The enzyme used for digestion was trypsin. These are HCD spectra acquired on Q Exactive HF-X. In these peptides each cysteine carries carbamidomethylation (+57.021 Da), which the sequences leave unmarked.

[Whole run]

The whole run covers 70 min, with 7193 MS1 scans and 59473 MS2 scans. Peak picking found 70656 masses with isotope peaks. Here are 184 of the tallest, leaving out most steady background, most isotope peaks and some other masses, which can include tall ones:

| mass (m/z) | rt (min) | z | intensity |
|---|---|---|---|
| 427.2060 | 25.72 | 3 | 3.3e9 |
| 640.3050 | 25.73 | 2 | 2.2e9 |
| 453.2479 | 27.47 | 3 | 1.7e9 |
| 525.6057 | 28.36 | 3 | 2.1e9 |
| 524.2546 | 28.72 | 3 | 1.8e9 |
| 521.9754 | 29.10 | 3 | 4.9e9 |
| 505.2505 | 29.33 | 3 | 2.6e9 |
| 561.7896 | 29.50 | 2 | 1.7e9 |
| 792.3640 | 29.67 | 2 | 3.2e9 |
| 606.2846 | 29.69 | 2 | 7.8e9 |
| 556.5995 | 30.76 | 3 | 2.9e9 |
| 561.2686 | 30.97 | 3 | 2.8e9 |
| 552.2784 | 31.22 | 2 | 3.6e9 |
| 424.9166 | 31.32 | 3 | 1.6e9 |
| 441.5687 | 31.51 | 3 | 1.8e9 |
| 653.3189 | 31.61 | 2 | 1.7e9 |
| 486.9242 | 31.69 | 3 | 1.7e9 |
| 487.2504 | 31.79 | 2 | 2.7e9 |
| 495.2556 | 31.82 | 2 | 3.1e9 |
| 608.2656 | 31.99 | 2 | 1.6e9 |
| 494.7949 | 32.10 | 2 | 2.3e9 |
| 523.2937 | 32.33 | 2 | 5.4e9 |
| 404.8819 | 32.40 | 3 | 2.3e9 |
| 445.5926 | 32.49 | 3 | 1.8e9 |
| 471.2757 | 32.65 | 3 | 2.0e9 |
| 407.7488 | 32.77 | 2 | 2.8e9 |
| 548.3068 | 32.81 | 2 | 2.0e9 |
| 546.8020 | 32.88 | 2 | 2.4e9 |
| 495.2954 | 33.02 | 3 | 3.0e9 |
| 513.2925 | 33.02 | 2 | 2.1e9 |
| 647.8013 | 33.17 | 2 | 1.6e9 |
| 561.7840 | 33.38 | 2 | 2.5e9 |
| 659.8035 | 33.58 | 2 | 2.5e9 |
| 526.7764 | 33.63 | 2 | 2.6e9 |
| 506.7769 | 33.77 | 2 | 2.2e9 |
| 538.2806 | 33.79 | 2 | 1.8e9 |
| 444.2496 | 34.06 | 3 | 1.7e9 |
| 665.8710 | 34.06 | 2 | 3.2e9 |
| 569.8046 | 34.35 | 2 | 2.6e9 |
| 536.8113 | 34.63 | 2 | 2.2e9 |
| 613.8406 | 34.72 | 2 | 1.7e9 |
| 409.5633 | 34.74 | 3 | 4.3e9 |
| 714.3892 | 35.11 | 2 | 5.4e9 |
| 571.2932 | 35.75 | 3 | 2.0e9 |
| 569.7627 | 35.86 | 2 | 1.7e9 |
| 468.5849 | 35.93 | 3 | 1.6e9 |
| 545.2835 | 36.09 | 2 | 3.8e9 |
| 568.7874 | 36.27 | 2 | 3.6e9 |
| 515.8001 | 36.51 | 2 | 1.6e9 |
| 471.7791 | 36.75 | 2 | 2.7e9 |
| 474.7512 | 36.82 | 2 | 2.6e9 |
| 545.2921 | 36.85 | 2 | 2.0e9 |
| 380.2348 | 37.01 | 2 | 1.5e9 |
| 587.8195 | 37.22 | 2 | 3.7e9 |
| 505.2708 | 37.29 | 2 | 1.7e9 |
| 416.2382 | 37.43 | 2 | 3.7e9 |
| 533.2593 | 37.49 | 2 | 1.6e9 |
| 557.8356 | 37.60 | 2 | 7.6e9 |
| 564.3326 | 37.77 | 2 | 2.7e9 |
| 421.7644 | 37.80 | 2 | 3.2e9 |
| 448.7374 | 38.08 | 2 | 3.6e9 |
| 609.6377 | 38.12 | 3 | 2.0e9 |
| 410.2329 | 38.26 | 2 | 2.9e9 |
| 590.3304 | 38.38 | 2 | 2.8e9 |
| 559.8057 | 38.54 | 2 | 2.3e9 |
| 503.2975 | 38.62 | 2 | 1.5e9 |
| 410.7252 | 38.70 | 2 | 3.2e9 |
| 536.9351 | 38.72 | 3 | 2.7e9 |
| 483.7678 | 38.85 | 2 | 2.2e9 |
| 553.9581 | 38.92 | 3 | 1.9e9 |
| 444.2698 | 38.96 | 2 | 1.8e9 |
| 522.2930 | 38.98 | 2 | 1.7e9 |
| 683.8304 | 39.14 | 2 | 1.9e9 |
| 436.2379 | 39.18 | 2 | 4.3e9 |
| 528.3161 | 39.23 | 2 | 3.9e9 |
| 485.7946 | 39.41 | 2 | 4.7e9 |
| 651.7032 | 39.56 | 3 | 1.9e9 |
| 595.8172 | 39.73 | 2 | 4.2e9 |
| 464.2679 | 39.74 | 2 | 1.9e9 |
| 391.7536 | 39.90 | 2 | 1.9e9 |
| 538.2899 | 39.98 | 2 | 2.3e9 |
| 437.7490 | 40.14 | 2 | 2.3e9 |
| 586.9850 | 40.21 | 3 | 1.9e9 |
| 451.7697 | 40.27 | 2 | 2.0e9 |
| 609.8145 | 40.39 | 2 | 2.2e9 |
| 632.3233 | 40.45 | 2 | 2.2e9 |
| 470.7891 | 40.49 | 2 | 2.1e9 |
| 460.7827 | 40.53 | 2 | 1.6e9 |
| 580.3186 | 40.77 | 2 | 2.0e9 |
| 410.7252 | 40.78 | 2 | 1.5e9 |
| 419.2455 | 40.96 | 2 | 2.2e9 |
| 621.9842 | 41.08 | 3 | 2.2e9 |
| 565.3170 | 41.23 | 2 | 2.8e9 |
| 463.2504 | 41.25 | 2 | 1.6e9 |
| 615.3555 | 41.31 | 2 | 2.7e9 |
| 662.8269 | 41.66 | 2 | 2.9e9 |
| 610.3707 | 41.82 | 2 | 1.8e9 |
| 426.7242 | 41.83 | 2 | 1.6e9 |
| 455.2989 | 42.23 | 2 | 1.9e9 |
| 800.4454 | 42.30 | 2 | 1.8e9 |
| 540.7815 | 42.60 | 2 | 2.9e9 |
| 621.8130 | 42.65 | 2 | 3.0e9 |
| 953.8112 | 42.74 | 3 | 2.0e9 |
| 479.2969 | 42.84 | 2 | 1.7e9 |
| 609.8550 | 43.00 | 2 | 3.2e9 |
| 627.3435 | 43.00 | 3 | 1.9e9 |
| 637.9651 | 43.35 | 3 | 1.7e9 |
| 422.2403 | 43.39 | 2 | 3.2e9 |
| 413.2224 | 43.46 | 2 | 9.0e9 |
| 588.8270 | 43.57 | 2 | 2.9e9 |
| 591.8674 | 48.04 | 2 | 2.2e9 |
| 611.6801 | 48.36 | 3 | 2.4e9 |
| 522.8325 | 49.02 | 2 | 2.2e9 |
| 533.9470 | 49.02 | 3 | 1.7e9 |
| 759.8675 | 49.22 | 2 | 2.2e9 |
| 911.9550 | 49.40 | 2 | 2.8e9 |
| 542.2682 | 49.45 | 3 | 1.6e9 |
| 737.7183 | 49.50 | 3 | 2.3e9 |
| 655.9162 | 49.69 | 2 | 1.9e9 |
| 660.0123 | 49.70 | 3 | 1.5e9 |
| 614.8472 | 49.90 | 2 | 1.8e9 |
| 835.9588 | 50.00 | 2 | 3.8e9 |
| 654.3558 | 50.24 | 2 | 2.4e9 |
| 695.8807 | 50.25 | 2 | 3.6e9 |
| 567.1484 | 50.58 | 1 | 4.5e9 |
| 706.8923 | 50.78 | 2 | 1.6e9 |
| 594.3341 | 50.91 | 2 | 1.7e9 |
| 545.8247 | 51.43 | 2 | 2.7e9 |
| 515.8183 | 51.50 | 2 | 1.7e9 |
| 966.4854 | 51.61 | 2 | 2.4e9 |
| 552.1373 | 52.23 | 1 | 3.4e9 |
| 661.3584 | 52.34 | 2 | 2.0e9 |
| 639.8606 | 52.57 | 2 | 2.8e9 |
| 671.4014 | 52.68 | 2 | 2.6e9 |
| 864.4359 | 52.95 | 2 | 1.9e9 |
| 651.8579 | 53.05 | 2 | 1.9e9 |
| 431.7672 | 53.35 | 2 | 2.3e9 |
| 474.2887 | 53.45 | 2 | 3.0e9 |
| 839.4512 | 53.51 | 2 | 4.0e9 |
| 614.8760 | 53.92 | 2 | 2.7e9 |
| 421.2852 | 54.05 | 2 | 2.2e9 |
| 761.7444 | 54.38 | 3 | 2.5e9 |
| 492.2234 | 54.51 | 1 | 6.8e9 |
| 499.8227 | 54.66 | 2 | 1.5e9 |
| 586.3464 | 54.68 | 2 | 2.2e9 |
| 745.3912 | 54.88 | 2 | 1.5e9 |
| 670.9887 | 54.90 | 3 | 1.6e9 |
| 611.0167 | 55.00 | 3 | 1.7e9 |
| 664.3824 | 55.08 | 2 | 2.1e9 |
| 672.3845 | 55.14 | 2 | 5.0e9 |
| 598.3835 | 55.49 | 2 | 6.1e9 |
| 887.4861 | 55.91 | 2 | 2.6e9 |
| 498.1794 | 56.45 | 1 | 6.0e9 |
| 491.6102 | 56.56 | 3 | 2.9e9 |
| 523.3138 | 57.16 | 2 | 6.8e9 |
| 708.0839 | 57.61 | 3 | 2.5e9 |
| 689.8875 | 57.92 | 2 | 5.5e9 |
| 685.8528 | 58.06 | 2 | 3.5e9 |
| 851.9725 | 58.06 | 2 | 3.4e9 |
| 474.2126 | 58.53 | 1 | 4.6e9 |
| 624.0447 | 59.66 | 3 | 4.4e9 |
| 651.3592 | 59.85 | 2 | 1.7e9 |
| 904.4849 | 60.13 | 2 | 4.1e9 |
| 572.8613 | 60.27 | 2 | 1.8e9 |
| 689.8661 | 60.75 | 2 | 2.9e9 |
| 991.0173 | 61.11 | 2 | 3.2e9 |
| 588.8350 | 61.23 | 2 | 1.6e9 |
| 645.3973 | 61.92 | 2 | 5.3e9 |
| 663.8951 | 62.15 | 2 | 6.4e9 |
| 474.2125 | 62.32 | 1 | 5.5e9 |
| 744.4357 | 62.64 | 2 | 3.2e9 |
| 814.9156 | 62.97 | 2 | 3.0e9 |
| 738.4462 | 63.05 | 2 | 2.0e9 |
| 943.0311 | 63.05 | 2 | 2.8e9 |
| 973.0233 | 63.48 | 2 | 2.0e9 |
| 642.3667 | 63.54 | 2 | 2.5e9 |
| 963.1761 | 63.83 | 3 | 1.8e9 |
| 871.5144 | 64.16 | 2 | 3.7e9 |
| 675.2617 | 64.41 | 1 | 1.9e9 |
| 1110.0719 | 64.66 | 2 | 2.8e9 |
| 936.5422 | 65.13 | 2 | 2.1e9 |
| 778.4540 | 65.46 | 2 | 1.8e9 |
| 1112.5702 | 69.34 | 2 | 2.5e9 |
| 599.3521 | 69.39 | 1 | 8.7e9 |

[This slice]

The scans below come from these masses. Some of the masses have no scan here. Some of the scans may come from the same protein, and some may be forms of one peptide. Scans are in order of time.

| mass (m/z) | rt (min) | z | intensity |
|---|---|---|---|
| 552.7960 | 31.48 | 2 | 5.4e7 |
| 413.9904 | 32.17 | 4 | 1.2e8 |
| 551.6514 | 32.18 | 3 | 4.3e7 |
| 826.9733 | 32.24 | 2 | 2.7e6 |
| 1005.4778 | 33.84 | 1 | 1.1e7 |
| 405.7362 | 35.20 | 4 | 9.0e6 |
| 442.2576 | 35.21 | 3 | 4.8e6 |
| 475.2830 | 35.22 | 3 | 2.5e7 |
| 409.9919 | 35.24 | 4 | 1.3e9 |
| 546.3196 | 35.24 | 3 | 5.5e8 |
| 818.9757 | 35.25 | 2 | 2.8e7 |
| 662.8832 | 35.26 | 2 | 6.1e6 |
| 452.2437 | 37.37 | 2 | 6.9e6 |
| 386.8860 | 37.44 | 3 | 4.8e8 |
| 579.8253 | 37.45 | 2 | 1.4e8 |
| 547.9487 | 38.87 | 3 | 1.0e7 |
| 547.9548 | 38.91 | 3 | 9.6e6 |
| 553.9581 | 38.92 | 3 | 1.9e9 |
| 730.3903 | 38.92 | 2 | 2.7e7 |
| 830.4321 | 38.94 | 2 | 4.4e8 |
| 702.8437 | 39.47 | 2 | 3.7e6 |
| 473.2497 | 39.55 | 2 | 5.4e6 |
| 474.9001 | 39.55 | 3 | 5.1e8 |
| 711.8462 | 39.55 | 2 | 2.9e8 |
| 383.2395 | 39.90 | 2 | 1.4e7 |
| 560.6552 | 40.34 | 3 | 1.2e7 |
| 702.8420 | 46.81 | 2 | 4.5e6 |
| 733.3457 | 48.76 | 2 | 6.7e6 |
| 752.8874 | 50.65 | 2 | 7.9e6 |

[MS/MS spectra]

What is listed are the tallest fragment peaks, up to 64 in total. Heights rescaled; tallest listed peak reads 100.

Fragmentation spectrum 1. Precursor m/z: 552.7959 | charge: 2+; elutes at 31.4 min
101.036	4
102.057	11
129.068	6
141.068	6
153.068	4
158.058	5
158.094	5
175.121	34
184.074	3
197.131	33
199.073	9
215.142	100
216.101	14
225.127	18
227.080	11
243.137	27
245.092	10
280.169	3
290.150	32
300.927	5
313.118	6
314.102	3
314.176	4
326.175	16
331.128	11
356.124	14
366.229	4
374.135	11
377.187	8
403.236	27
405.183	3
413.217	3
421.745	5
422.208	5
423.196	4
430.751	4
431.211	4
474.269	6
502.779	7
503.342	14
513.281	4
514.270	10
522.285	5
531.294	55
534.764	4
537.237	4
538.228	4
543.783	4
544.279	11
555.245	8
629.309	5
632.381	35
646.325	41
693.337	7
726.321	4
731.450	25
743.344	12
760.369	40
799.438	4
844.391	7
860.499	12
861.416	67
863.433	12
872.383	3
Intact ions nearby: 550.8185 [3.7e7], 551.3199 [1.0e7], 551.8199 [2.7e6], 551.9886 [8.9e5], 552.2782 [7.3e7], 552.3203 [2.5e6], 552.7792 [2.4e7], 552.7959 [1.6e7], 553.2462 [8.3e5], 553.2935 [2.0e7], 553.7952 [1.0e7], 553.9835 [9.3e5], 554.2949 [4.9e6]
Putative peptide: (carb)-GGSEVESLRK
Conf.: 0.80
From: Small ribosomal subunit protein uS3 (rpsC, A0A2R7ZUJ7), if the peptide is right
Peak labels:
101.036	b1
102.057	imm E
158.058	b2
227.080	b3-H2O
245.092	b3
356.124	b4-H2O
366.229	y6^2
374.135	b4
421.745	y7-H2O^2
430.751	y7^2
474.269	y8^2
502.779	y9^2
503.342	y4
543.783	p-H2O^2
544.279	p-NH3^2
632.381	y5
731.450	y6
860.499	y7

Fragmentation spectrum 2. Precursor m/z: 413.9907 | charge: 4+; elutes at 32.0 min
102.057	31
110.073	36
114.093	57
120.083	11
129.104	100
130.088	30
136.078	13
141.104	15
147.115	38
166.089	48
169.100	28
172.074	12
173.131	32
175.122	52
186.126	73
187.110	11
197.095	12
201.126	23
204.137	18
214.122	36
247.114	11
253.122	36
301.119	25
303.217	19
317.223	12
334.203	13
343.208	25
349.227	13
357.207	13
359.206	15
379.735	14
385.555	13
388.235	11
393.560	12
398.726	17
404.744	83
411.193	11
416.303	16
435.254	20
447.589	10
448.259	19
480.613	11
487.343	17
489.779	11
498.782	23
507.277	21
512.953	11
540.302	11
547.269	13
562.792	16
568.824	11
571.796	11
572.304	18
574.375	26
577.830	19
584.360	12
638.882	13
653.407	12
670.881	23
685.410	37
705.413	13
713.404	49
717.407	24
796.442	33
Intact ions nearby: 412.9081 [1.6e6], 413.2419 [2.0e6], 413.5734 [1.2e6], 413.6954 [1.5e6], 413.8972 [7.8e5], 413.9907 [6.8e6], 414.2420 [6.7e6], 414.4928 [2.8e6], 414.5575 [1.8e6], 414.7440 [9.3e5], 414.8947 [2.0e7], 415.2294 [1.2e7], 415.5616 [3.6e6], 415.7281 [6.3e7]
Putative peptide: VNVSVHTAKPGM(ox)VIGK
Conf.: 0.90
From: Small ribosomal subunit protein uS3 (rpsC, A0A2R7ZUJ7)
Peak labels:
110.073	imm H
129.104	y1-H2O
130.088	y1-NH3
147.115	y1
186.126	a2
187.110	y2-NH3
197.095	b2-NH3
204.137	y2
214.122	b2
317.223	y3
359.206	y7^2
385.555	y11^3
447.589	y13^3
480.613	y14^3
568.824	y11-H2O^2
577.830	y11^2
638.882	y13-CH4SO^2
653.407	y7-CH4SO
670.881	y13^2
717.407	y7

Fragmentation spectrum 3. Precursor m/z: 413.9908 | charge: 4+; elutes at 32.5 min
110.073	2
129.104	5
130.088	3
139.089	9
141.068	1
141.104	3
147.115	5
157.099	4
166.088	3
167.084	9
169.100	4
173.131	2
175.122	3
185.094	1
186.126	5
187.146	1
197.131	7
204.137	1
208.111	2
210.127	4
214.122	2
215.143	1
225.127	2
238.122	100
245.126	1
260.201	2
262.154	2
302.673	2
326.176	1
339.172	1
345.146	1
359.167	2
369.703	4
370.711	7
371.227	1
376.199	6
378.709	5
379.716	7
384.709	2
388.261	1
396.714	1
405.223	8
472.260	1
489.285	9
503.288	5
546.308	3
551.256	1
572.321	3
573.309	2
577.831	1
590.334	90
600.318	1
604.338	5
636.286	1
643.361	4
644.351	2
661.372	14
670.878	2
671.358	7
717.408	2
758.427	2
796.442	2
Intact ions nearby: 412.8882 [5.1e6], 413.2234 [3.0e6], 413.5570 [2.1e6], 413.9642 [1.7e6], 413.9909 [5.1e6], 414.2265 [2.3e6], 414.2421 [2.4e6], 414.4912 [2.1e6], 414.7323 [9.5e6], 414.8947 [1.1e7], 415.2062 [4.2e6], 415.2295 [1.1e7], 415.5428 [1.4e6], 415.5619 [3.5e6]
The same precursor as scan 2 and at about the same time. Recurring here: that scan's b2, y1, y2, y7, y11^2 and y13^2.
Putative peptide: VNVSVHTAKPGM(ox)VIGK
Conf.: 0.90
From: Small ribosomal subunit protein uS3 (rpsC, A0A2R7ZUJ7)
Peak labels:
110.073	imm H
129.104	y1-H2O
130.088	y1-NH3
147.115	y1
186.126	a2
204.137	y2
214.122	b2
546.308	y5-NH3
577.831	y11^2
670.878	y13^2
717.408	y7

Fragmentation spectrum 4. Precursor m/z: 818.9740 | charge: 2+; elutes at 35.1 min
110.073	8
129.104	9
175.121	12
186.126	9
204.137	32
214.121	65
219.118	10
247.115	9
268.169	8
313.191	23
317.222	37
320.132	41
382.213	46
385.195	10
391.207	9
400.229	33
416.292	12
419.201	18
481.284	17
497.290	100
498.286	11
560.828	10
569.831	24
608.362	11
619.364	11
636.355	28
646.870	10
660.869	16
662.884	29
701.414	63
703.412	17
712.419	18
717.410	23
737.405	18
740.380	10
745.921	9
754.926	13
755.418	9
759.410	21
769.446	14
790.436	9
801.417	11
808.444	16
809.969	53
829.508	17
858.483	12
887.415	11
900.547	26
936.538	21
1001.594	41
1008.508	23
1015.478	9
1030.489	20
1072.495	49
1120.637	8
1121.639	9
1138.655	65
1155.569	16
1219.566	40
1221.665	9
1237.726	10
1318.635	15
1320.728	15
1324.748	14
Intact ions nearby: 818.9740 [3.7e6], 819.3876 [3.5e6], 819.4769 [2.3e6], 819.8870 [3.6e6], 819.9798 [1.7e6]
Against scan 2, this peptide measures about 16.00 Da lighter. The peaks in common include scan 2's b2, y2 and y3. Moved by the same mass, divided by the ion's charge: that scan's y7 to 701.414, y11^2 to 569.831, y13^2 to 662.884.
Putative peptide: VNVSVHTAKPGMVIGK
Conf.: 0.99
From: Small ribosomal subunit protein uS3 (rpsC, A0A2R7ZUJ7)
Peak labels:
110.073	imm H
129.104	y1-H2O
186.126	a2
204.137	y2
214.121	b2
313.191	b3
317.222	y3
382.213	b4-H2O
385.195	internal-PGMV
400.229	b4
416.292	y4
481.284	b5-H2O
560.828	y11-H2O^2
569.831	y11^2
608.362	a6
619.364	y12^2
636.355	b6
660.869	b13^2
662.884	y13^2
701.414	y7
703.412	y14-H2O^2
712.419	y14^2
717.410	b14^2
737.405	b7
745.921	b15^2
769.446	y15^2
790.436	b8-H2O
808.444	b8
809.969	p-H2O^2
829.508	y8
900.547	y9
936.538	b9
1001.594	y10
1120.637	y11-H2O
1121.639	y11-NH3
1138.655	y11
1221.665	b12
1237.726	y12
1320.728	b13
1324.748	y13
Probably co-isolated: TAM(ox)VFGQM(ox)NEPPGAR [z=2] - y1 175.121, b3 320.132, b4 419.201, y5 497.290, y7 740.380, y8 887.415, y9 1015.478, y10 1072.495, y11 1219.566, y12 1318.635

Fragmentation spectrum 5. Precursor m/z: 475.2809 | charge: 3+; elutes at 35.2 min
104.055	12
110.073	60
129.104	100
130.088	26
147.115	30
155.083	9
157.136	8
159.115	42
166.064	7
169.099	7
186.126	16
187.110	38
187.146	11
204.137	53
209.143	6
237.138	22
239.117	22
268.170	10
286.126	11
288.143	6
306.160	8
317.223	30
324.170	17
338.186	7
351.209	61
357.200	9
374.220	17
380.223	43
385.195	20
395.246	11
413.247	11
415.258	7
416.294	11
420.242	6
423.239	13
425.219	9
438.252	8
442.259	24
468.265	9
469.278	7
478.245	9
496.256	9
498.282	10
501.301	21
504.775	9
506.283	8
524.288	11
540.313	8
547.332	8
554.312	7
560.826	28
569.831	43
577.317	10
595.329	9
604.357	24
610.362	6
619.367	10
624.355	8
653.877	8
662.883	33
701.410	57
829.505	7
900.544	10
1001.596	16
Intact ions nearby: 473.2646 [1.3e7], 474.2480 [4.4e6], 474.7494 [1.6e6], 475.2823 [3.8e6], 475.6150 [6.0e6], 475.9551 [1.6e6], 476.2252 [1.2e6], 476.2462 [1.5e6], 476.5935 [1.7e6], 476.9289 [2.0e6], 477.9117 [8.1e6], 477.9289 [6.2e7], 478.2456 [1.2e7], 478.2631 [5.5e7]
Against scan 4, this peptide measures about 213.11 Da lighter. The two peak together, so the shorter may have broken off the longer in the ion source. The peaks in common include scan 4's y4, y7, y8, y9, y10, y11^2, y12^2 and y13^2. Moved by the same mass, divided by the ion's charge: scan 4's b4 to 187.110 (b2 here), b6 to 423.239 (b4 here), b7 to 524.288 (b5 here), b8 to 595.329 (b6 here), b13^2 to 554.312 (b11^2 here).
Putative peptide: VSVHTAKPGMVIGK
Conf.: 0.99
From: Small ribosomal subunit protein uS3 (rpsC, A0A2R7ZUJ7)
Peak labels:
104.055	imm M
110.073	imm H
129.104	y1-H2O
130.088	y1-NH3
147.115	y1
155.083	internal-PG
159.115	y3^2
169.099	b2-H2O
186.126	y2-H2O
187.110	b2
204.137	y2
209.143	internal-VH-CO
237.138	internal-VH
239.117	internal-HT
268.170	b3-H2O
286.126	internal-PGM
288.143	internal-GMV
306.160	internal-SVH-H2O
317.223	y3
324.170	internal-SVH
338.186	internal-VHT
351.209	y7^2
380.223	y11^3
385.195	internal-PGMV
395.246	a4
413.247	y12^3
415.258	y8^2
416.294	y4
423.239	b4
425.219	internal-SVHT
438.252	internal-HTAK
442.259	y9-NH3^2
469.278	p-H2O^3
496.256	b10-NH3^2
498.282	internal-PGMVI
501.301	y10^2
504.775	b10^2
506.283	b5-H2O
524.288	b5
547.332	y5
554.312	b11^2
560.826	y11-H2O^2
569.831	y11^2
577.317	b6-H2O
595.329	b6
604.357	y6
610.362	y12-H2O^2
619.367	y12^2
653.877	y13-H2O^2
662.883	y13^2
701.410	y7
829.505	y8
900.544	y9
1001.596	y10

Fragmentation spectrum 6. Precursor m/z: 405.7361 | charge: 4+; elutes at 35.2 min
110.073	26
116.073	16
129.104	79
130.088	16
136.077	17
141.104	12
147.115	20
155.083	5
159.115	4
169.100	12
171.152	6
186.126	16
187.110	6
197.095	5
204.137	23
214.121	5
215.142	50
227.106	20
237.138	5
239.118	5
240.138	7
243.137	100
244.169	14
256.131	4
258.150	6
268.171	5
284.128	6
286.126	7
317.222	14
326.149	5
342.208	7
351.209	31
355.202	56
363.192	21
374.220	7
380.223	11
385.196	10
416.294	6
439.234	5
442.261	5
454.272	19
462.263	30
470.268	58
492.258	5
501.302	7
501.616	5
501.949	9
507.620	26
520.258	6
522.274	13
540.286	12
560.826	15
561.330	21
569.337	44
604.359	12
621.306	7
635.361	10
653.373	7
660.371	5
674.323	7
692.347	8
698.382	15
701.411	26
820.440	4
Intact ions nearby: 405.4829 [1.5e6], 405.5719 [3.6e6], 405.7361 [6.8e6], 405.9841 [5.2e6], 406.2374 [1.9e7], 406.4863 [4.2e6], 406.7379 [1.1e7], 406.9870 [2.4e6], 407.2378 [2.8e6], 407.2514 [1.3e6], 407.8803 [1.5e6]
Putative peptide: VN(-nh3)VSVHTAKPGMVIGK
Conf.: 0.40
From: Small ribosomal subunit protein uS3 (rpsC, A0A2R7ZUJ7), if the peptide is right
Peak labels:
110.073	imm H
129.104	y1-H2O
130.088	y1-NH3
147.115	y1
159.115	y3^2
169.100	a2
186.126	y2-H2O
187.110	y2-NH3
197.095	b2
204.137	y2
268.171	a3
284.128	internal-N(-nh3)VS
286.126	internal-PGM
317.222	y3
351.209	y7^2
380.223	y11^3
385.196	internal-PGMV
416.294	y4
442.261	y9-NH3^2
501.302	y10^2
507.620	y15^3
560.826	y11-H2O^2
604.359	y6
701.411	y7

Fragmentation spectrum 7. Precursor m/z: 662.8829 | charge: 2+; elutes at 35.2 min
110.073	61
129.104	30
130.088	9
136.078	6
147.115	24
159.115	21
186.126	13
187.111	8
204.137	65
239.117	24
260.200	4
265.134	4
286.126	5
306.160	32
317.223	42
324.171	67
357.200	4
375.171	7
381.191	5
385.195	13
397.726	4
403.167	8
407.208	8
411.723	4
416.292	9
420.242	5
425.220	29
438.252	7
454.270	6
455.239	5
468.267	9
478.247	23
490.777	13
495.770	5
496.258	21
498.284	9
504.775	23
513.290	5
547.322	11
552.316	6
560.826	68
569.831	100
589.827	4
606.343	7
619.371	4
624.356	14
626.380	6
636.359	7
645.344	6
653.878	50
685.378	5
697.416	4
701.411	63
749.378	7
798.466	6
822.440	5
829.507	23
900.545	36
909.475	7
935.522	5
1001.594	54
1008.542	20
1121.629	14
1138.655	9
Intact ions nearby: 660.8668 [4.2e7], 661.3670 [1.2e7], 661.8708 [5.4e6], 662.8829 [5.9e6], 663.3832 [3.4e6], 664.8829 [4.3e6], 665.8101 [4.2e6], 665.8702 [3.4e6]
Against scan 5, this peptide measures about 99.07 Da lighter. Recurring here: that scan's y3, y4, y7, y8, y9, y10, y11^2 and y12^2. Shifted by that mass, divided by the ion's charge: that scan's b4 to 324.171 (b3 here), b5 to 425.220 (b4 here), b6 to 496.258 (b5 here), b10^2 to 455.239 (b9^2 here), b11^2 to 504.775 (b10^2 here).
Putative peptide: SVHTAKPGMVIGK
Conf.: 0.99
From: Small ribosomal subunit protein uS3 (rpsC, A0A2R7ZUJ7)
Peak labels:
110.073	imm H
129.104	y1-H2O
130.088	y1-NH3
147.115	y1
159.115	a2
186.126	y2-H2O
187.111	b2
204.137	y2
239.117	internal-HT
286.126	internal-PGM
306.160	b3-H2O
317.223	y3
324.171	b3
385.195	internal-PGMV
407.208	b4-H2O
416.292	y4
425.220	b4
438.252	internal-HTAK
455.239	b9^2
478.247	b5-H2O
495.770	b10-H2O^2
496.258	b5
498.284	internal-PGMVI
504.775	b10^2
552.316	b11-H2O^2
560.826	y11-H2O^2
569.831	y11^2
589.827	b12^2
606.343	b6-H2O
619.371	y12^2
624.356	b6
653.878	p-H2O^2
701.411	y7
829.507	y8
900.545	y9
909.475	b9
1001.594	y10
1008.542	b10
1121.629	b11
1138.655	y11

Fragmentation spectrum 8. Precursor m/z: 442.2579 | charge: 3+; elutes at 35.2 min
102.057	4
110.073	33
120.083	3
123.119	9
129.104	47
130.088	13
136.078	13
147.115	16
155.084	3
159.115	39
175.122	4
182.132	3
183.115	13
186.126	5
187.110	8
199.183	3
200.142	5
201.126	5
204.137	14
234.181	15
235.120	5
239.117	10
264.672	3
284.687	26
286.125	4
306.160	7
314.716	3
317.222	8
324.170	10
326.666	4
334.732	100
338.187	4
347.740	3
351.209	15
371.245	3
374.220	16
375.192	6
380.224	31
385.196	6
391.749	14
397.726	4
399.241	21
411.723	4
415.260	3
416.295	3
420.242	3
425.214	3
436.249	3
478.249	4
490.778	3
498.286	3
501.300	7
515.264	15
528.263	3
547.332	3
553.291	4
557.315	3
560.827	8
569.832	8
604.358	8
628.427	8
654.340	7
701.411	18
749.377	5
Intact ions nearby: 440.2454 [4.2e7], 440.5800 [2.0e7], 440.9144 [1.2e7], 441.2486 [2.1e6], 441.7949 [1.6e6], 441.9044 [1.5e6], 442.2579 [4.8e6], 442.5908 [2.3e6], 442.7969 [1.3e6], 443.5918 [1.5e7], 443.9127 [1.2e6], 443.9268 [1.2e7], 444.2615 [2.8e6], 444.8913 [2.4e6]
Same neutral mass as scan 7, at another charge and at about the same time. Recurring here: that scan's b2, b3, y1, y2, y3, y4, y7 and y11^2.
Putative peptide: SVHTAKPGMVIGK
Conf.: 0.99
From: Small ribosomal subunit protein uS3 (rpsC, A0A2R7ZUJ7)
Peak labels:
110.073	imm H
129.104	y1-H2O
130.088	y1-NH3
147.115	y1
159.115	y3^2
186.126	y2-H2O
187.110	b2
204.137	y2
286.125	internal-PGM
306.160	b3-H2O
317.222	y3
324.170	b3
338.187	internal-VHT
351.209	y7^2
380.224	y11^3
385.196	internal-PGMV
415.260	y8^2
416.295	y4
436.249	p-H2O^3
478.249	b5-H2O
501.300	y10^2
547.332	y5
560.827	y11-H2O^2
569.832	y11^2
604.358	y6
701.411	y7

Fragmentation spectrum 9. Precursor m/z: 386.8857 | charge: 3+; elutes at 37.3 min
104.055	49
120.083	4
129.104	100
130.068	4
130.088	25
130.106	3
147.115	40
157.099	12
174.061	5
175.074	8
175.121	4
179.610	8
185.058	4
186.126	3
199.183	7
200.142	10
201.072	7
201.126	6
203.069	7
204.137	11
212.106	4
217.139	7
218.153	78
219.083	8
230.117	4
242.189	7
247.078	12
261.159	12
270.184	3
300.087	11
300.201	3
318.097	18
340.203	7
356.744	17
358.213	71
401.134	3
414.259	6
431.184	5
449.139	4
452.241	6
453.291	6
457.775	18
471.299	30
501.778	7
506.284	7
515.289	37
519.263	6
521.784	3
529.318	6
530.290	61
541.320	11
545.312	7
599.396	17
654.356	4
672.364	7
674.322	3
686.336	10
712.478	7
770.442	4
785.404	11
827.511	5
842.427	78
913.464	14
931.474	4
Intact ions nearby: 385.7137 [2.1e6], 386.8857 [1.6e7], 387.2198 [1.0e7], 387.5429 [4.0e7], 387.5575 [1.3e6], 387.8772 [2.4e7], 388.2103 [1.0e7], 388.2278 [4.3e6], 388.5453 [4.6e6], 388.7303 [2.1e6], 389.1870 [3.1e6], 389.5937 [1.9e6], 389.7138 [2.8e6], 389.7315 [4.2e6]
Putative peptide: VGVIRDWDAK
Conf.: 0.99
From: Small ribosomal subunit protein uS3 (rpsC, A0A2R7ZUJ7)
Peak labels:
129.104	a2
130.088	y1-NH3
130.106	a2+i
147.115	y1
157.099	b2
200.142	y2-H2O
201.126	y2-NH3
218.153	y2
270.184	internal-GVI
452.241	y7^2
501.778	y8^2
519.263	y4
530.290	y9^2
Probably co-isolated: MDSDLKLPGGK [z=3] - y2 204.137, b2 247.078, y3 261.159, y4 358.213, b4 449.139, y5 471.299, y6 599.396, y7 712.478, y8 827.511

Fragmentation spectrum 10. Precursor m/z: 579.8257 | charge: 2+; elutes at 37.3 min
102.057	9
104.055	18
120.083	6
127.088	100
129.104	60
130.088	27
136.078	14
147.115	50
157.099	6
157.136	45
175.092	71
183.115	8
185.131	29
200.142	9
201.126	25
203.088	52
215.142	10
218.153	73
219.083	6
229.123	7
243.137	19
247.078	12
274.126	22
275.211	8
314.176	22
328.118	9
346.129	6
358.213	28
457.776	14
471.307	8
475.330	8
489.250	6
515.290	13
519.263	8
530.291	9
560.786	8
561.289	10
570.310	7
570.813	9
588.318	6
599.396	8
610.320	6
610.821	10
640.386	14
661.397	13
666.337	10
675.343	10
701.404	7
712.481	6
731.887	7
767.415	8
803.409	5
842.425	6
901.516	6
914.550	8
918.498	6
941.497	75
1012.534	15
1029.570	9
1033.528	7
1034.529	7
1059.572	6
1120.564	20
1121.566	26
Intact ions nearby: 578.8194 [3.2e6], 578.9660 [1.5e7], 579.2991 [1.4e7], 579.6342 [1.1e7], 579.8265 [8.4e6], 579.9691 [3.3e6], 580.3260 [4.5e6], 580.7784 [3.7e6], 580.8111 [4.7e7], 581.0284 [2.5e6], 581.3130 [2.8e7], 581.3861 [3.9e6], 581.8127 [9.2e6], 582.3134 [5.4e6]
Same neutral mass as scan 9, in a different charge state and at about the same time. The peaks in common include that scan's b2, y1, y2, y4 and y9^2.
Putative peptide: VGVIRDWDAK
Conf.: 0.99
From: Small ribosomal subunit protein uS3 (rpsC, A0A2R7ZUJ7)
Peak labels:
129.104	a2
130.088	y1-NH3
147.115	y1
157.099	b2
200.142	y2-H2O
201.126	y2-NH3
218.153	y2
519.263	y4
530.291	y9^2
640.386	b6
941.497	b8
1012.534	b9
1059.572	y9
Probably co-isolated: AMAIEVSDEQGESLKK [z=3] - b2 203.088, b3 274.126, y2 275.211, y4 475.330, y6 661.397, y8 918.498, y9 1033.528, y10 1120.564

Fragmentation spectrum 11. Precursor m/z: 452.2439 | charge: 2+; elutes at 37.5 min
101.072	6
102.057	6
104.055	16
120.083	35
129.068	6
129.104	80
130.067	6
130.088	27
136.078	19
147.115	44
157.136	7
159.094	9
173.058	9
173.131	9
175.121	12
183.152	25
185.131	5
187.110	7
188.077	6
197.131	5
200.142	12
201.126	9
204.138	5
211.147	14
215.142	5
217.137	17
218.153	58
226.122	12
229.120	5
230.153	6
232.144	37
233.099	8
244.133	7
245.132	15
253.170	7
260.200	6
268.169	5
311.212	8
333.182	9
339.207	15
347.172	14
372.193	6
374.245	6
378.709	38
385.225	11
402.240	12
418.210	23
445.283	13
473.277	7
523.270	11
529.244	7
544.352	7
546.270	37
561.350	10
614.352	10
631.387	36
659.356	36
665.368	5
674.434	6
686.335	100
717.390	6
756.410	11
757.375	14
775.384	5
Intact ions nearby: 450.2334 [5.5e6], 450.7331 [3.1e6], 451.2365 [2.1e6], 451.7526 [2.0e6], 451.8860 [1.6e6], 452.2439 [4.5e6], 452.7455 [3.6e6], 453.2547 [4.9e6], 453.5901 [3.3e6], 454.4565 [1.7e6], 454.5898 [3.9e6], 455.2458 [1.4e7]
Against scan 10, the neutral mass is about 255.16 Da lighter. Recurring here: scan 10's y1 and y2. Moved by the same mass: that scan's b6 to 385.225 (b3 here), b8 to 686.335 (b5 here), b9 to 757.375 (b6 here).
Putative peptide: IRDWDAK
Conf.: 0.90
From: Small ribosomal subunit protein uS3 (rpsC, A0A2R7ZUJ7)
Peak labels:
129.104	y1-H2O
130.088	y1-NH3
147.115	y1
159.094	imm W
200.142	y2-H2O
201.126	y2-NH3
218.153	y2
253.170	b2-NH3
333.182	y3
385.225	b3
686.335	b5
757.375	b6

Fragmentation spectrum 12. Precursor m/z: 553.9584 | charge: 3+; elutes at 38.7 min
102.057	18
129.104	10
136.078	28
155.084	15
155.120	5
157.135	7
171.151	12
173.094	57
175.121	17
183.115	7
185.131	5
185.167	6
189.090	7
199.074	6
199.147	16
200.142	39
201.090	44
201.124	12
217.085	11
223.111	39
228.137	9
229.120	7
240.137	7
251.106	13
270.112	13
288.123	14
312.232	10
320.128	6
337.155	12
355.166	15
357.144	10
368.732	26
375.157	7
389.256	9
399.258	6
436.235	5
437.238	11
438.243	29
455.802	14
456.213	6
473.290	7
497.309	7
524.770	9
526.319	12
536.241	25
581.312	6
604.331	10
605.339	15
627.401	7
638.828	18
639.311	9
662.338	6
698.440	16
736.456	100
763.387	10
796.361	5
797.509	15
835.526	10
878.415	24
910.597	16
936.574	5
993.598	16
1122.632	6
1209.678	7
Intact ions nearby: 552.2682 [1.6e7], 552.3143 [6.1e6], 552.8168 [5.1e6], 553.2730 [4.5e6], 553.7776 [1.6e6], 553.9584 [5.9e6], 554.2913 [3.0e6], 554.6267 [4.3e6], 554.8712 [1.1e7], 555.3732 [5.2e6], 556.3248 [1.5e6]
Putative peptide: AESYSEGTVPLHTLR
Conf.: 0.99
From: Small ribosomal subunit protein uS3 (rpsC, A0A2R7ZUJ7)
Peak labels:
102.057	imm E
136.078	imm Y
173.094	a2
175.121	y1
201.090	b2
270.112	b3-H2O
288.123	b3
368.732	y6^2
375.157	internal-SEGT
389.256	y3
526.319	y4
605.339	y11^2
736.456	y6
835.526	y7
936.574	y8
993.598	y9
1122.632	y10
1209.678	y11
Probably co-isolated: VVIVANLKPR [z=2] - b2 199.147, b3 312.232, y5 627.401, y6 698.440, y7 797.509, y8 910.597

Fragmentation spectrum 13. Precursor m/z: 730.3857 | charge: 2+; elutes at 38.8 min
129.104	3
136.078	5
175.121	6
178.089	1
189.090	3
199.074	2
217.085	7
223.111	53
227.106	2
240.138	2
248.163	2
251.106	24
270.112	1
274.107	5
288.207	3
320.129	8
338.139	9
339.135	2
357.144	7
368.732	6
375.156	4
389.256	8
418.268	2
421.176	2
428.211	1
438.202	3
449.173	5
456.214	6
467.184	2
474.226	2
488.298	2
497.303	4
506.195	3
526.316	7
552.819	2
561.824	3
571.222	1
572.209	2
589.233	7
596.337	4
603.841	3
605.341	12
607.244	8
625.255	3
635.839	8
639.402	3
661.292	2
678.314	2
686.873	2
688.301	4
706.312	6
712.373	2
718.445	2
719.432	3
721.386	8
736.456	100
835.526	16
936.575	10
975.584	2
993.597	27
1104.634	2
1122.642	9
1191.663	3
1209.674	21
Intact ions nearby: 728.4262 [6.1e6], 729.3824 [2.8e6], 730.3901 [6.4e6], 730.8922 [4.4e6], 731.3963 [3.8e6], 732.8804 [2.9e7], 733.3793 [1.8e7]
Compared with scan 12, the neutral mass is about 200.10 Da lighter. The two peak together, so the shorter may have broken off the longer in the ion source. Shared peaks include that scan's y6, y6^2, y7, y8, y9, y10, y11 and y11^2.
Putative peptide: SYSEGTVPLHTLR
Conf.: 0.90
From: Small ribosomal subunit protein uS3 (rpsC, A0A2R7ZUJ7)
Peak labels:
136.078	imm Y
175.121	y1
189.090	internal-SE-CO
199.074	internal-SE-H2O
217.085	internal-SE
223.111	a2
251.106	b2
274.107	internal-SEG
288.207	y2
320.129	b3-H2O
338.139	b3
368.732	y6^2
375.156	internal-SEGT
389.256	y3
418.268	y7^2
449.173	b4-H2O
467.184	b4
488.298	y9-H2O^2
497.303	y9^2
506.195	b5-H2O
526.316	y4
552.819	y10-H2O^2
561.824	y10^2
596.337	y11-H2O^2
605.341	y11^2
607.244	b6-H2O
625.255	b6
639.402	y5
686.873	y12^2
706.312	b7-H2O
718.445	y6-H2O
719.432	y6-NH3
721.386	p-H2O^2
736.456	y6
835.526	y7
936.575	y8
975.584	y9-H2O
993.597	y9
1104.634	y10-H2O
1122.642	y10
1191.663	y11-H2O
1209.674	y11

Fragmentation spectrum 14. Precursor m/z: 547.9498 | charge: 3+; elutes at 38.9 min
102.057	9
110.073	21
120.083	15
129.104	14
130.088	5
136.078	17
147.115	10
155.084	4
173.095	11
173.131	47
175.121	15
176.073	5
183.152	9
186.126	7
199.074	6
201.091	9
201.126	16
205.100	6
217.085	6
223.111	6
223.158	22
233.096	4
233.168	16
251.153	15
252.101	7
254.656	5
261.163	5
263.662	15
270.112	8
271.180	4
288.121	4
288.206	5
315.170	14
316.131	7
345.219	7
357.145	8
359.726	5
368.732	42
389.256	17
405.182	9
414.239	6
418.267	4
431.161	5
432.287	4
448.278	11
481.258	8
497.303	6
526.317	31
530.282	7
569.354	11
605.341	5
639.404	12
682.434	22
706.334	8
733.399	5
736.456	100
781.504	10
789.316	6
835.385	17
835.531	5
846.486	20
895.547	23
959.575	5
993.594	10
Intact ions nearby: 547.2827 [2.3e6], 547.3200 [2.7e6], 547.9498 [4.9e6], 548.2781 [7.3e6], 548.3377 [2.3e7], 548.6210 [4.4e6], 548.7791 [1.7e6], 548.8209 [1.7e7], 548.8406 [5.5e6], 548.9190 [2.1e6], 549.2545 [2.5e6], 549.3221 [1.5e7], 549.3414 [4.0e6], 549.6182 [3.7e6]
Relative to scan 12, the neutral mass is about 18.03 Da lighter. Recurring here: scan 12's y1, y3, y4, y6, y6^2, y7, y9 and y11^2.
Putative peptide: AES(-h2o)YSEGTVPLHTLR
Conf.: 0.80
From: Small ribosomal subunit protein uS3 (rpsC, A0A2R7ZUJ7), if the peptide is right
Peak labels:
102.057	imm E
110.073	imm H
136.078	imm Y
173.095	a2
173.131	internal-TV-CO
175.121	y1
186.126	y3-H2O^2
199.074	internal-ES(-h2o)
201.091	b2
201.126	internal-TV
205.100	internal-S(-h2o)Y-CO
217.085	internal-SE
223.158	internal-LH-CO
233.096	internal-S(-h2o)Y
251.153	internal-LH
252.101	b3-H2O
254.656	y4-H2O^2
263.662	y4^2
270.112	b3
271.180	y2-NH3
288.121	internal-EGT
288.206	y2
359.726	y6-H2O^2
368.732	y6^2
389.256	y3
418.267	y7^2
481.258	y13^3
497.303	y9^2
526.317	y4
605.341	y11^2
639.404	y5
736.456	y6
789.316	b8-H2O
835.531	y7
993.594	y9

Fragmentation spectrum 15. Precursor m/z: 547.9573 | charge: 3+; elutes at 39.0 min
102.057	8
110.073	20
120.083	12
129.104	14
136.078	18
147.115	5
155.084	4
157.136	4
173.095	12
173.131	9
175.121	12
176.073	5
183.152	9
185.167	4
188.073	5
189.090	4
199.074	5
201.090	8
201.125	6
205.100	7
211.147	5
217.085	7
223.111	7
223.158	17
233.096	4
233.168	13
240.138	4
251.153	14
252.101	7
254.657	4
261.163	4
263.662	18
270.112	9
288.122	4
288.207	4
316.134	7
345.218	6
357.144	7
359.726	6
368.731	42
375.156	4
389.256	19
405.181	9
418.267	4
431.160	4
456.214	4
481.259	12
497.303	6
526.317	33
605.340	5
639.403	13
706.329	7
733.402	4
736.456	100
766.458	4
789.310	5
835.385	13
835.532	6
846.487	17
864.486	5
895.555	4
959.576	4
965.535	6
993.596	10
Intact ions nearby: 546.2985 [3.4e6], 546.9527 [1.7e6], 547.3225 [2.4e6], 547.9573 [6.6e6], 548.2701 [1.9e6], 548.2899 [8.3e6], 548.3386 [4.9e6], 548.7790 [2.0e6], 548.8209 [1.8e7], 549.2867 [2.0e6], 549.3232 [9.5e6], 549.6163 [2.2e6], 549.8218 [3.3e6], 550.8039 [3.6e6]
Relative to scan 12, this peptide measures about 18.00 Da lighter. Shared peaks include scan 12's y1, y3, y4, y6, y6^2, y7, y9 and y11^2. Moved by the same mass: that scan's b3 to 270.112.
Putative peptide: AES(-h2o)YSEGTVPLHTLR
Conf.: 0.80
From: Small ribosomal subunit protein uS3 (rpsC, A0A2R7ZUJ7), if the peptide is right
Peak labels:
102.057	imm E
110.073	imm H
136.078	imm Y
173.095	a2
173.131	internal-TV-CO
175.121	y1
183.152	internal-PL-CO
189.090	internal-SE-CO
199.074	internal-ES(-h2o)
201.090	b2
201.125	internal-TV
205.100	internal-S(-h2o)Y-CO
211.147	internal-PL
217.085	internal-SE
223.158	internal-LH-CO
233.096	internal-S(-h2o)Y
251.153	internal-LH
252.101	b3-H2O
254.657	y4-H2O^2
263.662	y4^2
270.112	b3
288.122	internal-EGT
288.207	y2
359.726	y6-H2O^2
368.731	y6^2
375.156	internal-SEGT
389.256	y3
418.267	y7^2
481.259	y13^3
497.303	y9^2
526.317	y4
605.340	y11^2
639.403	y5
736.456	y6
789.310	b8-H2O
835.532	y7
993.596	y9

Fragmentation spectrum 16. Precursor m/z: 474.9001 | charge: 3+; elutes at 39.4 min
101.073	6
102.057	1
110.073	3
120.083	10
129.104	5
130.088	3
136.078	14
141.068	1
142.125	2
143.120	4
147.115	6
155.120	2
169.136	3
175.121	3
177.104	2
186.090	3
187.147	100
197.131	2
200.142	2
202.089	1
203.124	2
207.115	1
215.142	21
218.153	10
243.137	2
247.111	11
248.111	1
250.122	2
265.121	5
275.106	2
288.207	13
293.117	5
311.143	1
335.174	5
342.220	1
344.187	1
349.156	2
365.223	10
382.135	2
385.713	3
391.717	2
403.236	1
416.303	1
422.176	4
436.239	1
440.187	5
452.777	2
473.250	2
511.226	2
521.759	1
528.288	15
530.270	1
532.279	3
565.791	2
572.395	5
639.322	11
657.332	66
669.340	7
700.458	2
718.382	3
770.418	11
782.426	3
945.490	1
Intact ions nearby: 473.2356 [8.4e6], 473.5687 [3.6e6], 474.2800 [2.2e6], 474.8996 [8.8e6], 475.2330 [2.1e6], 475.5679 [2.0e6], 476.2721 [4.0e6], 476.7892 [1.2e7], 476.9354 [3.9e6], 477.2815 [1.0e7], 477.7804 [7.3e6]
Putative peptide: EYANYLHEDLR
Conf.: 0.99
From: Small ribosomal subunit protein uS3 (rpsC, A0A2R7ZUJ7)
Peak labels:
102.057	a1
110.073	imm H
136.078	imm Y
175.121	y1
265.121	a2
275.106	b2-H2O
288.207	y2
293.117	b2
335.174	y5^2
391.717	y6^2
403.236	y3
473.250	y7^2
521.759	y8-NH3^2
530.270	y8^2
532.279	y4
565.791	y9^2
669.340	y5
782.426	y6
945.490	y7

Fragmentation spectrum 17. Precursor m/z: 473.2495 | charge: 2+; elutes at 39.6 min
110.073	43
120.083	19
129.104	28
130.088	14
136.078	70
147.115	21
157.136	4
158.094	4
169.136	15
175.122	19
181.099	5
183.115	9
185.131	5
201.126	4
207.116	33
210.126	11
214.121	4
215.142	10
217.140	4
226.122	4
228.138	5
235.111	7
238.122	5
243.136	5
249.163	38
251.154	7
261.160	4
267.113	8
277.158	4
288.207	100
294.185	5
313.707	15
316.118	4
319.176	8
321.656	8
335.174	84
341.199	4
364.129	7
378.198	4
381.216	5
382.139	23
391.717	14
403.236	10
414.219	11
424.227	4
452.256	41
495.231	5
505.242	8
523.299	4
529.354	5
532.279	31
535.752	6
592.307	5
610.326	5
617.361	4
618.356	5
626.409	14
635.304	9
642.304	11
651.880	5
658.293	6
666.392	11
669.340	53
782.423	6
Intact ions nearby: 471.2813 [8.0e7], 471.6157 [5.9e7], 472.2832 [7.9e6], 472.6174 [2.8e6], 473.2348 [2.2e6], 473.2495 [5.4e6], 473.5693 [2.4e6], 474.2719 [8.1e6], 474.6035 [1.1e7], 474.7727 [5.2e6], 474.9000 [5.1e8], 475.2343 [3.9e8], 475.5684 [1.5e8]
Compared with scan 16, the neutral mass is about 477.19 Da lighter. The two peak together, so the shorter may have broken off the longer in the ion source. Shared peaks include scan 16's y1, y2, y3, y4, y5, y5^2, y6 and y6^2.
Putative peptide: YLHEDLR
Conf.: 0.99
From: Small ribosomal subunit protein uS3 (rpsC, A0A2R7ZUJ7)
Peak labels:
110.073	imm H
136.078	imm Y
158.094	y1-NH3
175.122	y1
249.163	a2
251.154	internal-LH
267.113	internal-HE
277.158	b2
288.207	y2
335.174	y5^2
364.129	internal-HED-H2O
382.139	internal-HED
391.717	y6^2
403.236	y3
414.219	b3
532.279	y4
658.293	b5
669.340	y5
782.423	y6

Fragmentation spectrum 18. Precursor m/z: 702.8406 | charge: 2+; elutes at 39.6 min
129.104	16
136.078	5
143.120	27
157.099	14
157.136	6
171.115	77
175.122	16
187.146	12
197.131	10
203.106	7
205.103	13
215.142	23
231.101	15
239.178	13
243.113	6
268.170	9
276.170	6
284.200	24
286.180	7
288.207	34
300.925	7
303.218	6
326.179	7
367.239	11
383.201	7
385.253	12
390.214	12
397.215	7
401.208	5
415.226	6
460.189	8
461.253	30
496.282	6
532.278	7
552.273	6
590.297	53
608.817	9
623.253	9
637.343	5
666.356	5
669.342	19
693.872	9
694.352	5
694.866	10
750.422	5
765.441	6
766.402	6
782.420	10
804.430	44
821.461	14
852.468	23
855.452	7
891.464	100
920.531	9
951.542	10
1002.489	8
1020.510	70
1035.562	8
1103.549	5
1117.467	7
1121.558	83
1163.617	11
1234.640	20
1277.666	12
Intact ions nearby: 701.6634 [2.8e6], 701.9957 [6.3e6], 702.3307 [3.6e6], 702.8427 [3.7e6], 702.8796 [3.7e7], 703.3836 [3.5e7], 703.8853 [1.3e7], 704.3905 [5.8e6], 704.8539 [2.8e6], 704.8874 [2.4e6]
Putative peptide: (pyro)-EYANYLHEDLR
Conf.: 0.30
From: Small ribosomal subunit protein uS3 (rpsC, A0A2R7ZUJ7), if the peptide is right
Peak labels:
136.078	imm Y
175.122	y1
288.207	y2
383.201	y6-NH3^2
460.189	b4
532.278	y4
623.253	b5
669.342	y5
782.420	y6
1117.467	b9

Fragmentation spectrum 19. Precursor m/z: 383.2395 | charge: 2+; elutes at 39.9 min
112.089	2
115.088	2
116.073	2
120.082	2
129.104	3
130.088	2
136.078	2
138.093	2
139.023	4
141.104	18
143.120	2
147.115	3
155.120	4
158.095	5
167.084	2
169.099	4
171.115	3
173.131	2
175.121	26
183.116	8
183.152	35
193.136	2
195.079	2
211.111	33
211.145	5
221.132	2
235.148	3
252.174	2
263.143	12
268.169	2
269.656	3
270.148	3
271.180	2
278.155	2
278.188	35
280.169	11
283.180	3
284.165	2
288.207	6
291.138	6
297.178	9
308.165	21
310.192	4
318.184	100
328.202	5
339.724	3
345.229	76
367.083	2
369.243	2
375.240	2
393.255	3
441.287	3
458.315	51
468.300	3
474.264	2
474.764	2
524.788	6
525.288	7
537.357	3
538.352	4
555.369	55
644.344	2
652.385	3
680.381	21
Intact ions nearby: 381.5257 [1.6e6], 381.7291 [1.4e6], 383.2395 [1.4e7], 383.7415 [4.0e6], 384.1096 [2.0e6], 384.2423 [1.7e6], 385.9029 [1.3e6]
Putative peptide: IN(-nh3)PIGLR
Conf.: 0.75
From: Small ribosomal subunit protein uS3 (rpsC, A0A2R7ZUJ7), if the peptide is right
Peak labels:
112.089	imm R-NH3
143.120	internal-IG-CO
158.095	y1-NH3
167.084	internal-N(-nh3)P-CO
171.115	internal-IG
175.121	y1
183.116	a2
183.152	internal-PI-CO
195.079	internal-N(-nh3)P
211.111	b2
211.145	internal-PI
268.169	internal-PIG
271.180	y2-NH3
278.188	y5^2
280.169	a3
288.207	y2
291.138	b3-NH3
308.165	b3
318.184	y6-NH3^2
328.202	y3-NH3
345.229	y3
441.287	y4-NH3
458.315	y4
555.369	y5
652.385	y6

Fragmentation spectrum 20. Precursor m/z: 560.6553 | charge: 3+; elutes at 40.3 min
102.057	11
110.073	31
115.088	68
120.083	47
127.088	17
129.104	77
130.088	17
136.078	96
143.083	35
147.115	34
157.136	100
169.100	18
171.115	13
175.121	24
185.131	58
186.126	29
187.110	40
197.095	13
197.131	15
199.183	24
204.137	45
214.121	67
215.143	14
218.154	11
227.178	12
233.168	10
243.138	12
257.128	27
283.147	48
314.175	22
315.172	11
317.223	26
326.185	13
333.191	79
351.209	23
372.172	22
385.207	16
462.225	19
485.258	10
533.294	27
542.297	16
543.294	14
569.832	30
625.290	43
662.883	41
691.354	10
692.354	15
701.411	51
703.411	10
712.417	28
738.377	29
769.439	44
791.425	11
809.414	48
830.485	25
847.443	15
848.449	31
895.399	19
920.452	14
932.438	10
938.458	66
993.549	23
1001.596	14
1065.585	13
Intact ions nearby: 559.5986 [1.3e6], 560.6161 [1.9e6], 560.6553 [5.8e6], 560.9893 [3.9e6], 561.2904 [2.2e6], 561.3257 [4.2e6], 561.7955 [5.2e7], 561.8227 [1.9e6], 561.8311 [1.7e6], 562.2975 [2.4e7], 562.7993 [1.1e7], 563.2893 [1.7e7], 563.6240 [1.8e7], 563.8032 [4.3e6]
Compared with scan 4, this peptide measures about 43.01 Da heavier. Shared peaks include that scan's y2, y3, y7, y10, y11^2, y13^2, y14^2 and y15^2. Moved by the same mass: scan 4's b2 to 257.128.
Putative peptide: (carb)-VNVSVHTAKPGMVIGK
Conf.: 0.90
From: Small ribosomal subunit protein uS3 (rpsC, A0A2R7ZUJ7)
Peak labels:
110.073	imm H
115.088	a1
129.104	y1-H2O
130.088	y1-NH3
143.083	b1
147.115	y1
186.126	y2-H2O
187.110	y2-NH3
204.137	y2
257.128	b2
317.223	y3
351.209	y7^2
542.297	b5
569.832	y11^2
662.883	y13^2
701.411	y7
703.411	y14-H2O^2
712.417	y14^2
769.439	y15^2
1001.596	y10

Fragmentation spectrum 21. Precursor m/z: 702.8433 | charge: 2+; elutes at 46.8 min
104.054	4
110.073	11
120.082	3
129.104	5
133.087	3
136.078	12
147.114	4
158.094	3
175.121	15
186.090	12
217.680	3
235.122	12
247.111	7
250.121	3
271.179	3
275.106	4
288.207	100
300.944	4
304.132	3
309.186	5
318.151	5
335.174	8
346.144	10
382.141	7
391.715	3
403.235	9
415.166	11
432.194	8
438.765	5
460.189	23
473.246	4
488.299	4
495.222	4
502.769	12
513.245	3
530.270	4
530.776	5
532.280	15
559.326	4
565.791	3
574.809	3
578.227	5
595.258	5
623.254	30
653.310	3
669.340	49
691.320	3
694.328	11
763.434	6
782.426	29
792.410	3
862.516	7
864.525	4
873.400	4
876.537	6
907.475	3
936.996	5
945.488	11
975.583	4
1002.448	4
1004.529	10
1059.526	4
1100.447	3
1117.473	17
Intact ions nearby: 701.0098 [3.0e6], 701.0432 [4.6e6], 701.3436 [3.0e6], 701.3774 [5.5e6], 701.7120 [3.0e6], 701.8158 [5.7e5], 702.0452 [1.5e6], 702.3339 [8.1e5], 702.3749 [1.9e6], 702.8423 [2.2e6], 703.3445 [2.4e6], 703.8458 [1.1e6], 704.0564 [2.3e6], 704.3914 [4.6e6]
Against scan 16, this peptide measures about 18.01 Da lighter. Recurring here: that scan's y5, y5^2, y6, y6^2, y7, y7^2, y8^2 and y9^2. Shifted by that mass: scan 16's b2 to 275.106.
Putative peptide: (pyro)-EYANYLHEDLR
Conf.: 0.75
From: Small ribosomal subunit protein uS3 (rpsC, A0A2R7ZUJ7), if the peptide is right
Peak labels:
110.073	imm H
136.078	imm Y
158.094	y1-NH3
175.121	y1
186.090	internal-AN
247.111	a2
271.179	y2-NH3
275.106	b2
288.207	y2
318.151	a3
335.174	y5^2
346.144	b3
382.141	internal-HED
391.715	y6^2
403.235	y3
432.194	a4
460.189	b4
473.246	y7^2
530.270	y8^2
530.776	y8^2+i
532.280	y4
565.791	y9^2
595.258	a5
623.254	b5
669.340	y5
694.328	p-NH3^2
782.426	y6
873.400	b7
945.488	y7
1002.448	b8
1059.526	y8
1100.447	b9-NH3
1117.473	b9

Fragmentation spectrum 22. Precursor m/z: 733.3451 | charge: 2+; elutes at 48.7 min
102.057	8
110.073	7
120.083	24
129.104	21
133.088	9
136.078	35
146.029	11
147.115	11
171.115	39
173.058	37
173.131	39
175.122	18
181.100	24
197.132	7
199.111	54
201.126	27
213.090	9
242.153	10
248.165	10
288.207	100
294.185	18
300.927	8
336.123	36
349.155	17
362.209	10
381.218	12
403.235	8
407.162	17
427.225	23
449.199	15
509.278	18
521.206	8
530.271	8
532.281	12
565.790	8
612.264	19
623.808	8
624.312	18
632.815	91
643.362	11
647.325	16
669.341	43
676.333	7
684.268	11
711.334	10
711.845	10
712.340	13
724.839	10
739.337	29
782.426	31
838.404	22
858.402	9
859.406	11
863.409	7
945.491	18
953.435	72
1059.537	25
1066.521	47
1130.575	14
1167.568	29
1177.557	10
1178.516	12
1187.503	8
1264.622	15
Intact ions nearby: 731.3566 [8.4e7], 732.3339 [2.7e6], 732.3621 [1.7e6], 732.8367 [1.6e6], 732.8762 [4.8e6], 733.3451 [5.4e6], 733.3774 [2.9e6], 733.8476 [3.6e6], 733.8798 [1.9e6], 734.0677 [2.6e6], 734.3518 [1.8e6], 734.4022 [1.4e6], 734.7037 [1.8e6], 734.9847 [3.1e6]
Relative to scan 16, the neutral mass is about 43.00 Da heavier. Recurring here: scan 16's y2, y3, y4, y5, y6, y7, y8^2 and y9^2. Moved by the same mass: scan 16's b2 to 336.123.
Putative peptide: (carb)-EYANYLHEDLR
Conf.: 0.90
From: Small ribosomal subunit protein uS3 (rpsC, A0A2R7ZUJ7)
Peak labels:
102.057	imm E
110.073	imm H
136.078	imm Y
173.058	b1
175.122	y1
288.207	y2
336.123	b2
349.155	internal-YAN
403.235	y3
407.162	b3
521.206	b4
530.271	y8^2
532.281	y4
565.790	y9^2
647.325	y10^2
669.341	y5
684.268	b5
724.839	p-NH3^2
782.426	y6
945.491	y7
1059.537	y8
1130.575	y9

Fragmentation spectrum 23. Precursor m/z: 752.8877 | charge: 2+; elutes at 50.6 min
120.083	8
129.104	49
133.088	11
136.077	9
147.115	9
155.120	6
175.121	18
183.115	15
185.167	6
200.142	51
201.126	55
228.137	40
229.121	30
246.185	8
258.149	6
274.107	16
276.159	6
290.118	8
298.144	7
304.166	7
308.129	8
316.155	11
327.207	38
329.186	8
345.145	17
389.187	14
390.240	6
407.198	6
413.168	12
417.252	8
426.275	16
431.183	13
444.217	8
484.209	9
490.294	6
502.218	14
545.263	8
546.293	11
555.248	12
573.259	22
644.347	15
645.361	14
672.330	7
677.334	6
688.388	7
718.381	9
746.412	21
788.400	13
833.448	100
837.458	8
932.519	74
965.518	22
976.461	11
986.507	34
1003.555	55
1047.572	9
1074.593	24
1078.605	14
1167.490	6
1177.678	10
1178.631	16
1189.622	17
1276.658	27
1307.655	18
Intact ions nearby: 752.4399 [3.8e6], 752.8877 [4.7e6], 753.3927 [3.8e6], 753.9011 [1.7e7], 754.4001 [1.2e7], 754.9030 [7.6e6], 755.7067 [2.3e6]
Putative peptide: N(deam)LSDAAVSTVEIER
Conf.: 0.99
From: Small ribosomal subunit protein uS3 (rpsC, A0A2R7ZUJ7)
Peak labels:
175.121	y1
201.126	a2
229.121	b2
258.149	internal-AVS
274.107	internal-SDA
298.144	b3-H2O
304.166	y2
316.155	b3
329.186	internal-AAVS
345.145	internal-SDAA
413.168	b4-H2O
417.252	y3
431.183	b4
484.209	b5-H2O
502.218	b5
545.263	a6
546.293	y4
555.248	b6-H2O
573.259	b6
645.361	y5
672.330	b7
746.412	y6
833.448	y7
932.519	y8
1003.555	y9
1074.593	y10
1189.622	y11
1276.658	y12

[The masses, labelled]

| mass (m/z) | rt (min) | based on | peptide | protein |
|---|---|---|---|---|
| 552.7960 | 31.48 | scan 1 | (carb)-GGSEVESLRK (uncertain) | rpsC, if the peptide is right |
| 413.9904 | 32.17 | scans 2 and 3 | VNVSVHTAKPGM(ox)VIGK | rpsC |
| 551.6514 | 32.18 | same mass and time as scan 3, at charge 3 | VNVSVHTAKPGM(ox)VIGK | rpsC |
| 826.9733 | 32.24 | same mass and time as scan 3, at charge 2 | VNVSVHTAKPGM(ox)VIGK | rpsC |
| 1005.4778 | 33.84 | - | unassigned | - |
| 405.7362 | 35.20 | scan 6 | VN(-nh3)VSVHTAKPGMVIGK (only a guess) | rpsC, if the peptide is right |
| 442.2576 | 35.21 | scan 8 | SVHTAKPGMVIGK | rpsC |
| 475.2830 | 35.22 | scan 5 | VSVHTAKPGMVIGK | rpsC |
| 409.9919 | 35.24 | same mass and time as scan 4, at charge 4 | VNVSVHTAKPGMVIGK | rpsC |
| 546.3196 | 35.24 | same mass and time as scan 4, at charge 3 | VNVSVHTAKPGMVIGK | rpsC |
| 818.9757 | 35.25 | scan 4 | VNVSVHTAKPGMVIGK | rpsC |
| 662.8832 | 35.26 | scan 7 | SVHTAKPGMVIGK | rpsC |
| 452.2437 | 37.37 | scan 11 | IRDWDAK | rpsC |
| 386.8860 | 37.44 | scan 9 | VGVIRDWDAK | rpsC |
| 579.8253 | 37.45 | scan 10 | VGVIRDWDAK | rpsC |
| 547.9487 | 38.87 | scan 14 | AES(-h2o)YSEGTVPLHTLR (uncertain) | rpsC, if the peptide is right |
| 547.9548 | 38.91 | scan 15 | AES(-h2o)YSEGTVPLHTLR (uncertain) | rpsC, if the peptide is right |
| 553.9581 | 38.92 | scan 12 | AESYSEGTVPLHTLR | rpsC |
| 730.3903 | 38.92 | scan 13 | SYSEGTVPLHTLR | rpsC |
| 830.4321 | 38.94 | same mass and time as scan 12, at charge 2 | AESYSEGTVPLHTLR | rpsC |
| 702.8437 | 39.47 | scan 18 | (pyro)-EYANYLHEDLR (only a guess) | rpsC, if the peptide is right |
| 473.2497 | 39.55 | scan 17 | YLHEDLR | rpsC |
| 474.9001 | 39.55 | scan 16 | EYANYLHEDLR | rpsC |
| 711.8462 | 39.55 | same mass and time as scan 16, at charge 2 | EYANYLHEDLR | rpsC |
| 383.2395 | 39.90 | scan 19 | IN(-nh3)PIGLR (uncertain) | rpsC, if the peptide is right |
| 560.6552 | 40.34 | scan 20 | (carb)-VNVSVHTAKPGMVIGK | rpsC |
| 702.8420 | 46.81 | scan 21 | (pyro)-EYANYLHEDLR (uncertain) | rpsC, if the peptide is right |
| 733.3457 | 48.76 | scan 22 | (carb)-EYANYLHEDLR | rpsC |
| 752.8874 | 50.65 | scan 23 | N(deam)LSDAAVSTVEIER | rpsC |

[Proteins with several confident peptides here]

- Scans 2, 3, 4, 5, 7, 8, 9, 10, 11, 12, 13, 16, 17, 20, 22 and 23: 10 peptides of Small ribosomal subunit protein uS3 (rpsC, A0A2R7ZUJ7). These scans cover residues 12-21, 27-37, 45-58, 63-78 and 164-178 of its 218 residues. Scans 1, 6, 14, 15, 18, 19 and 21 may belong here too.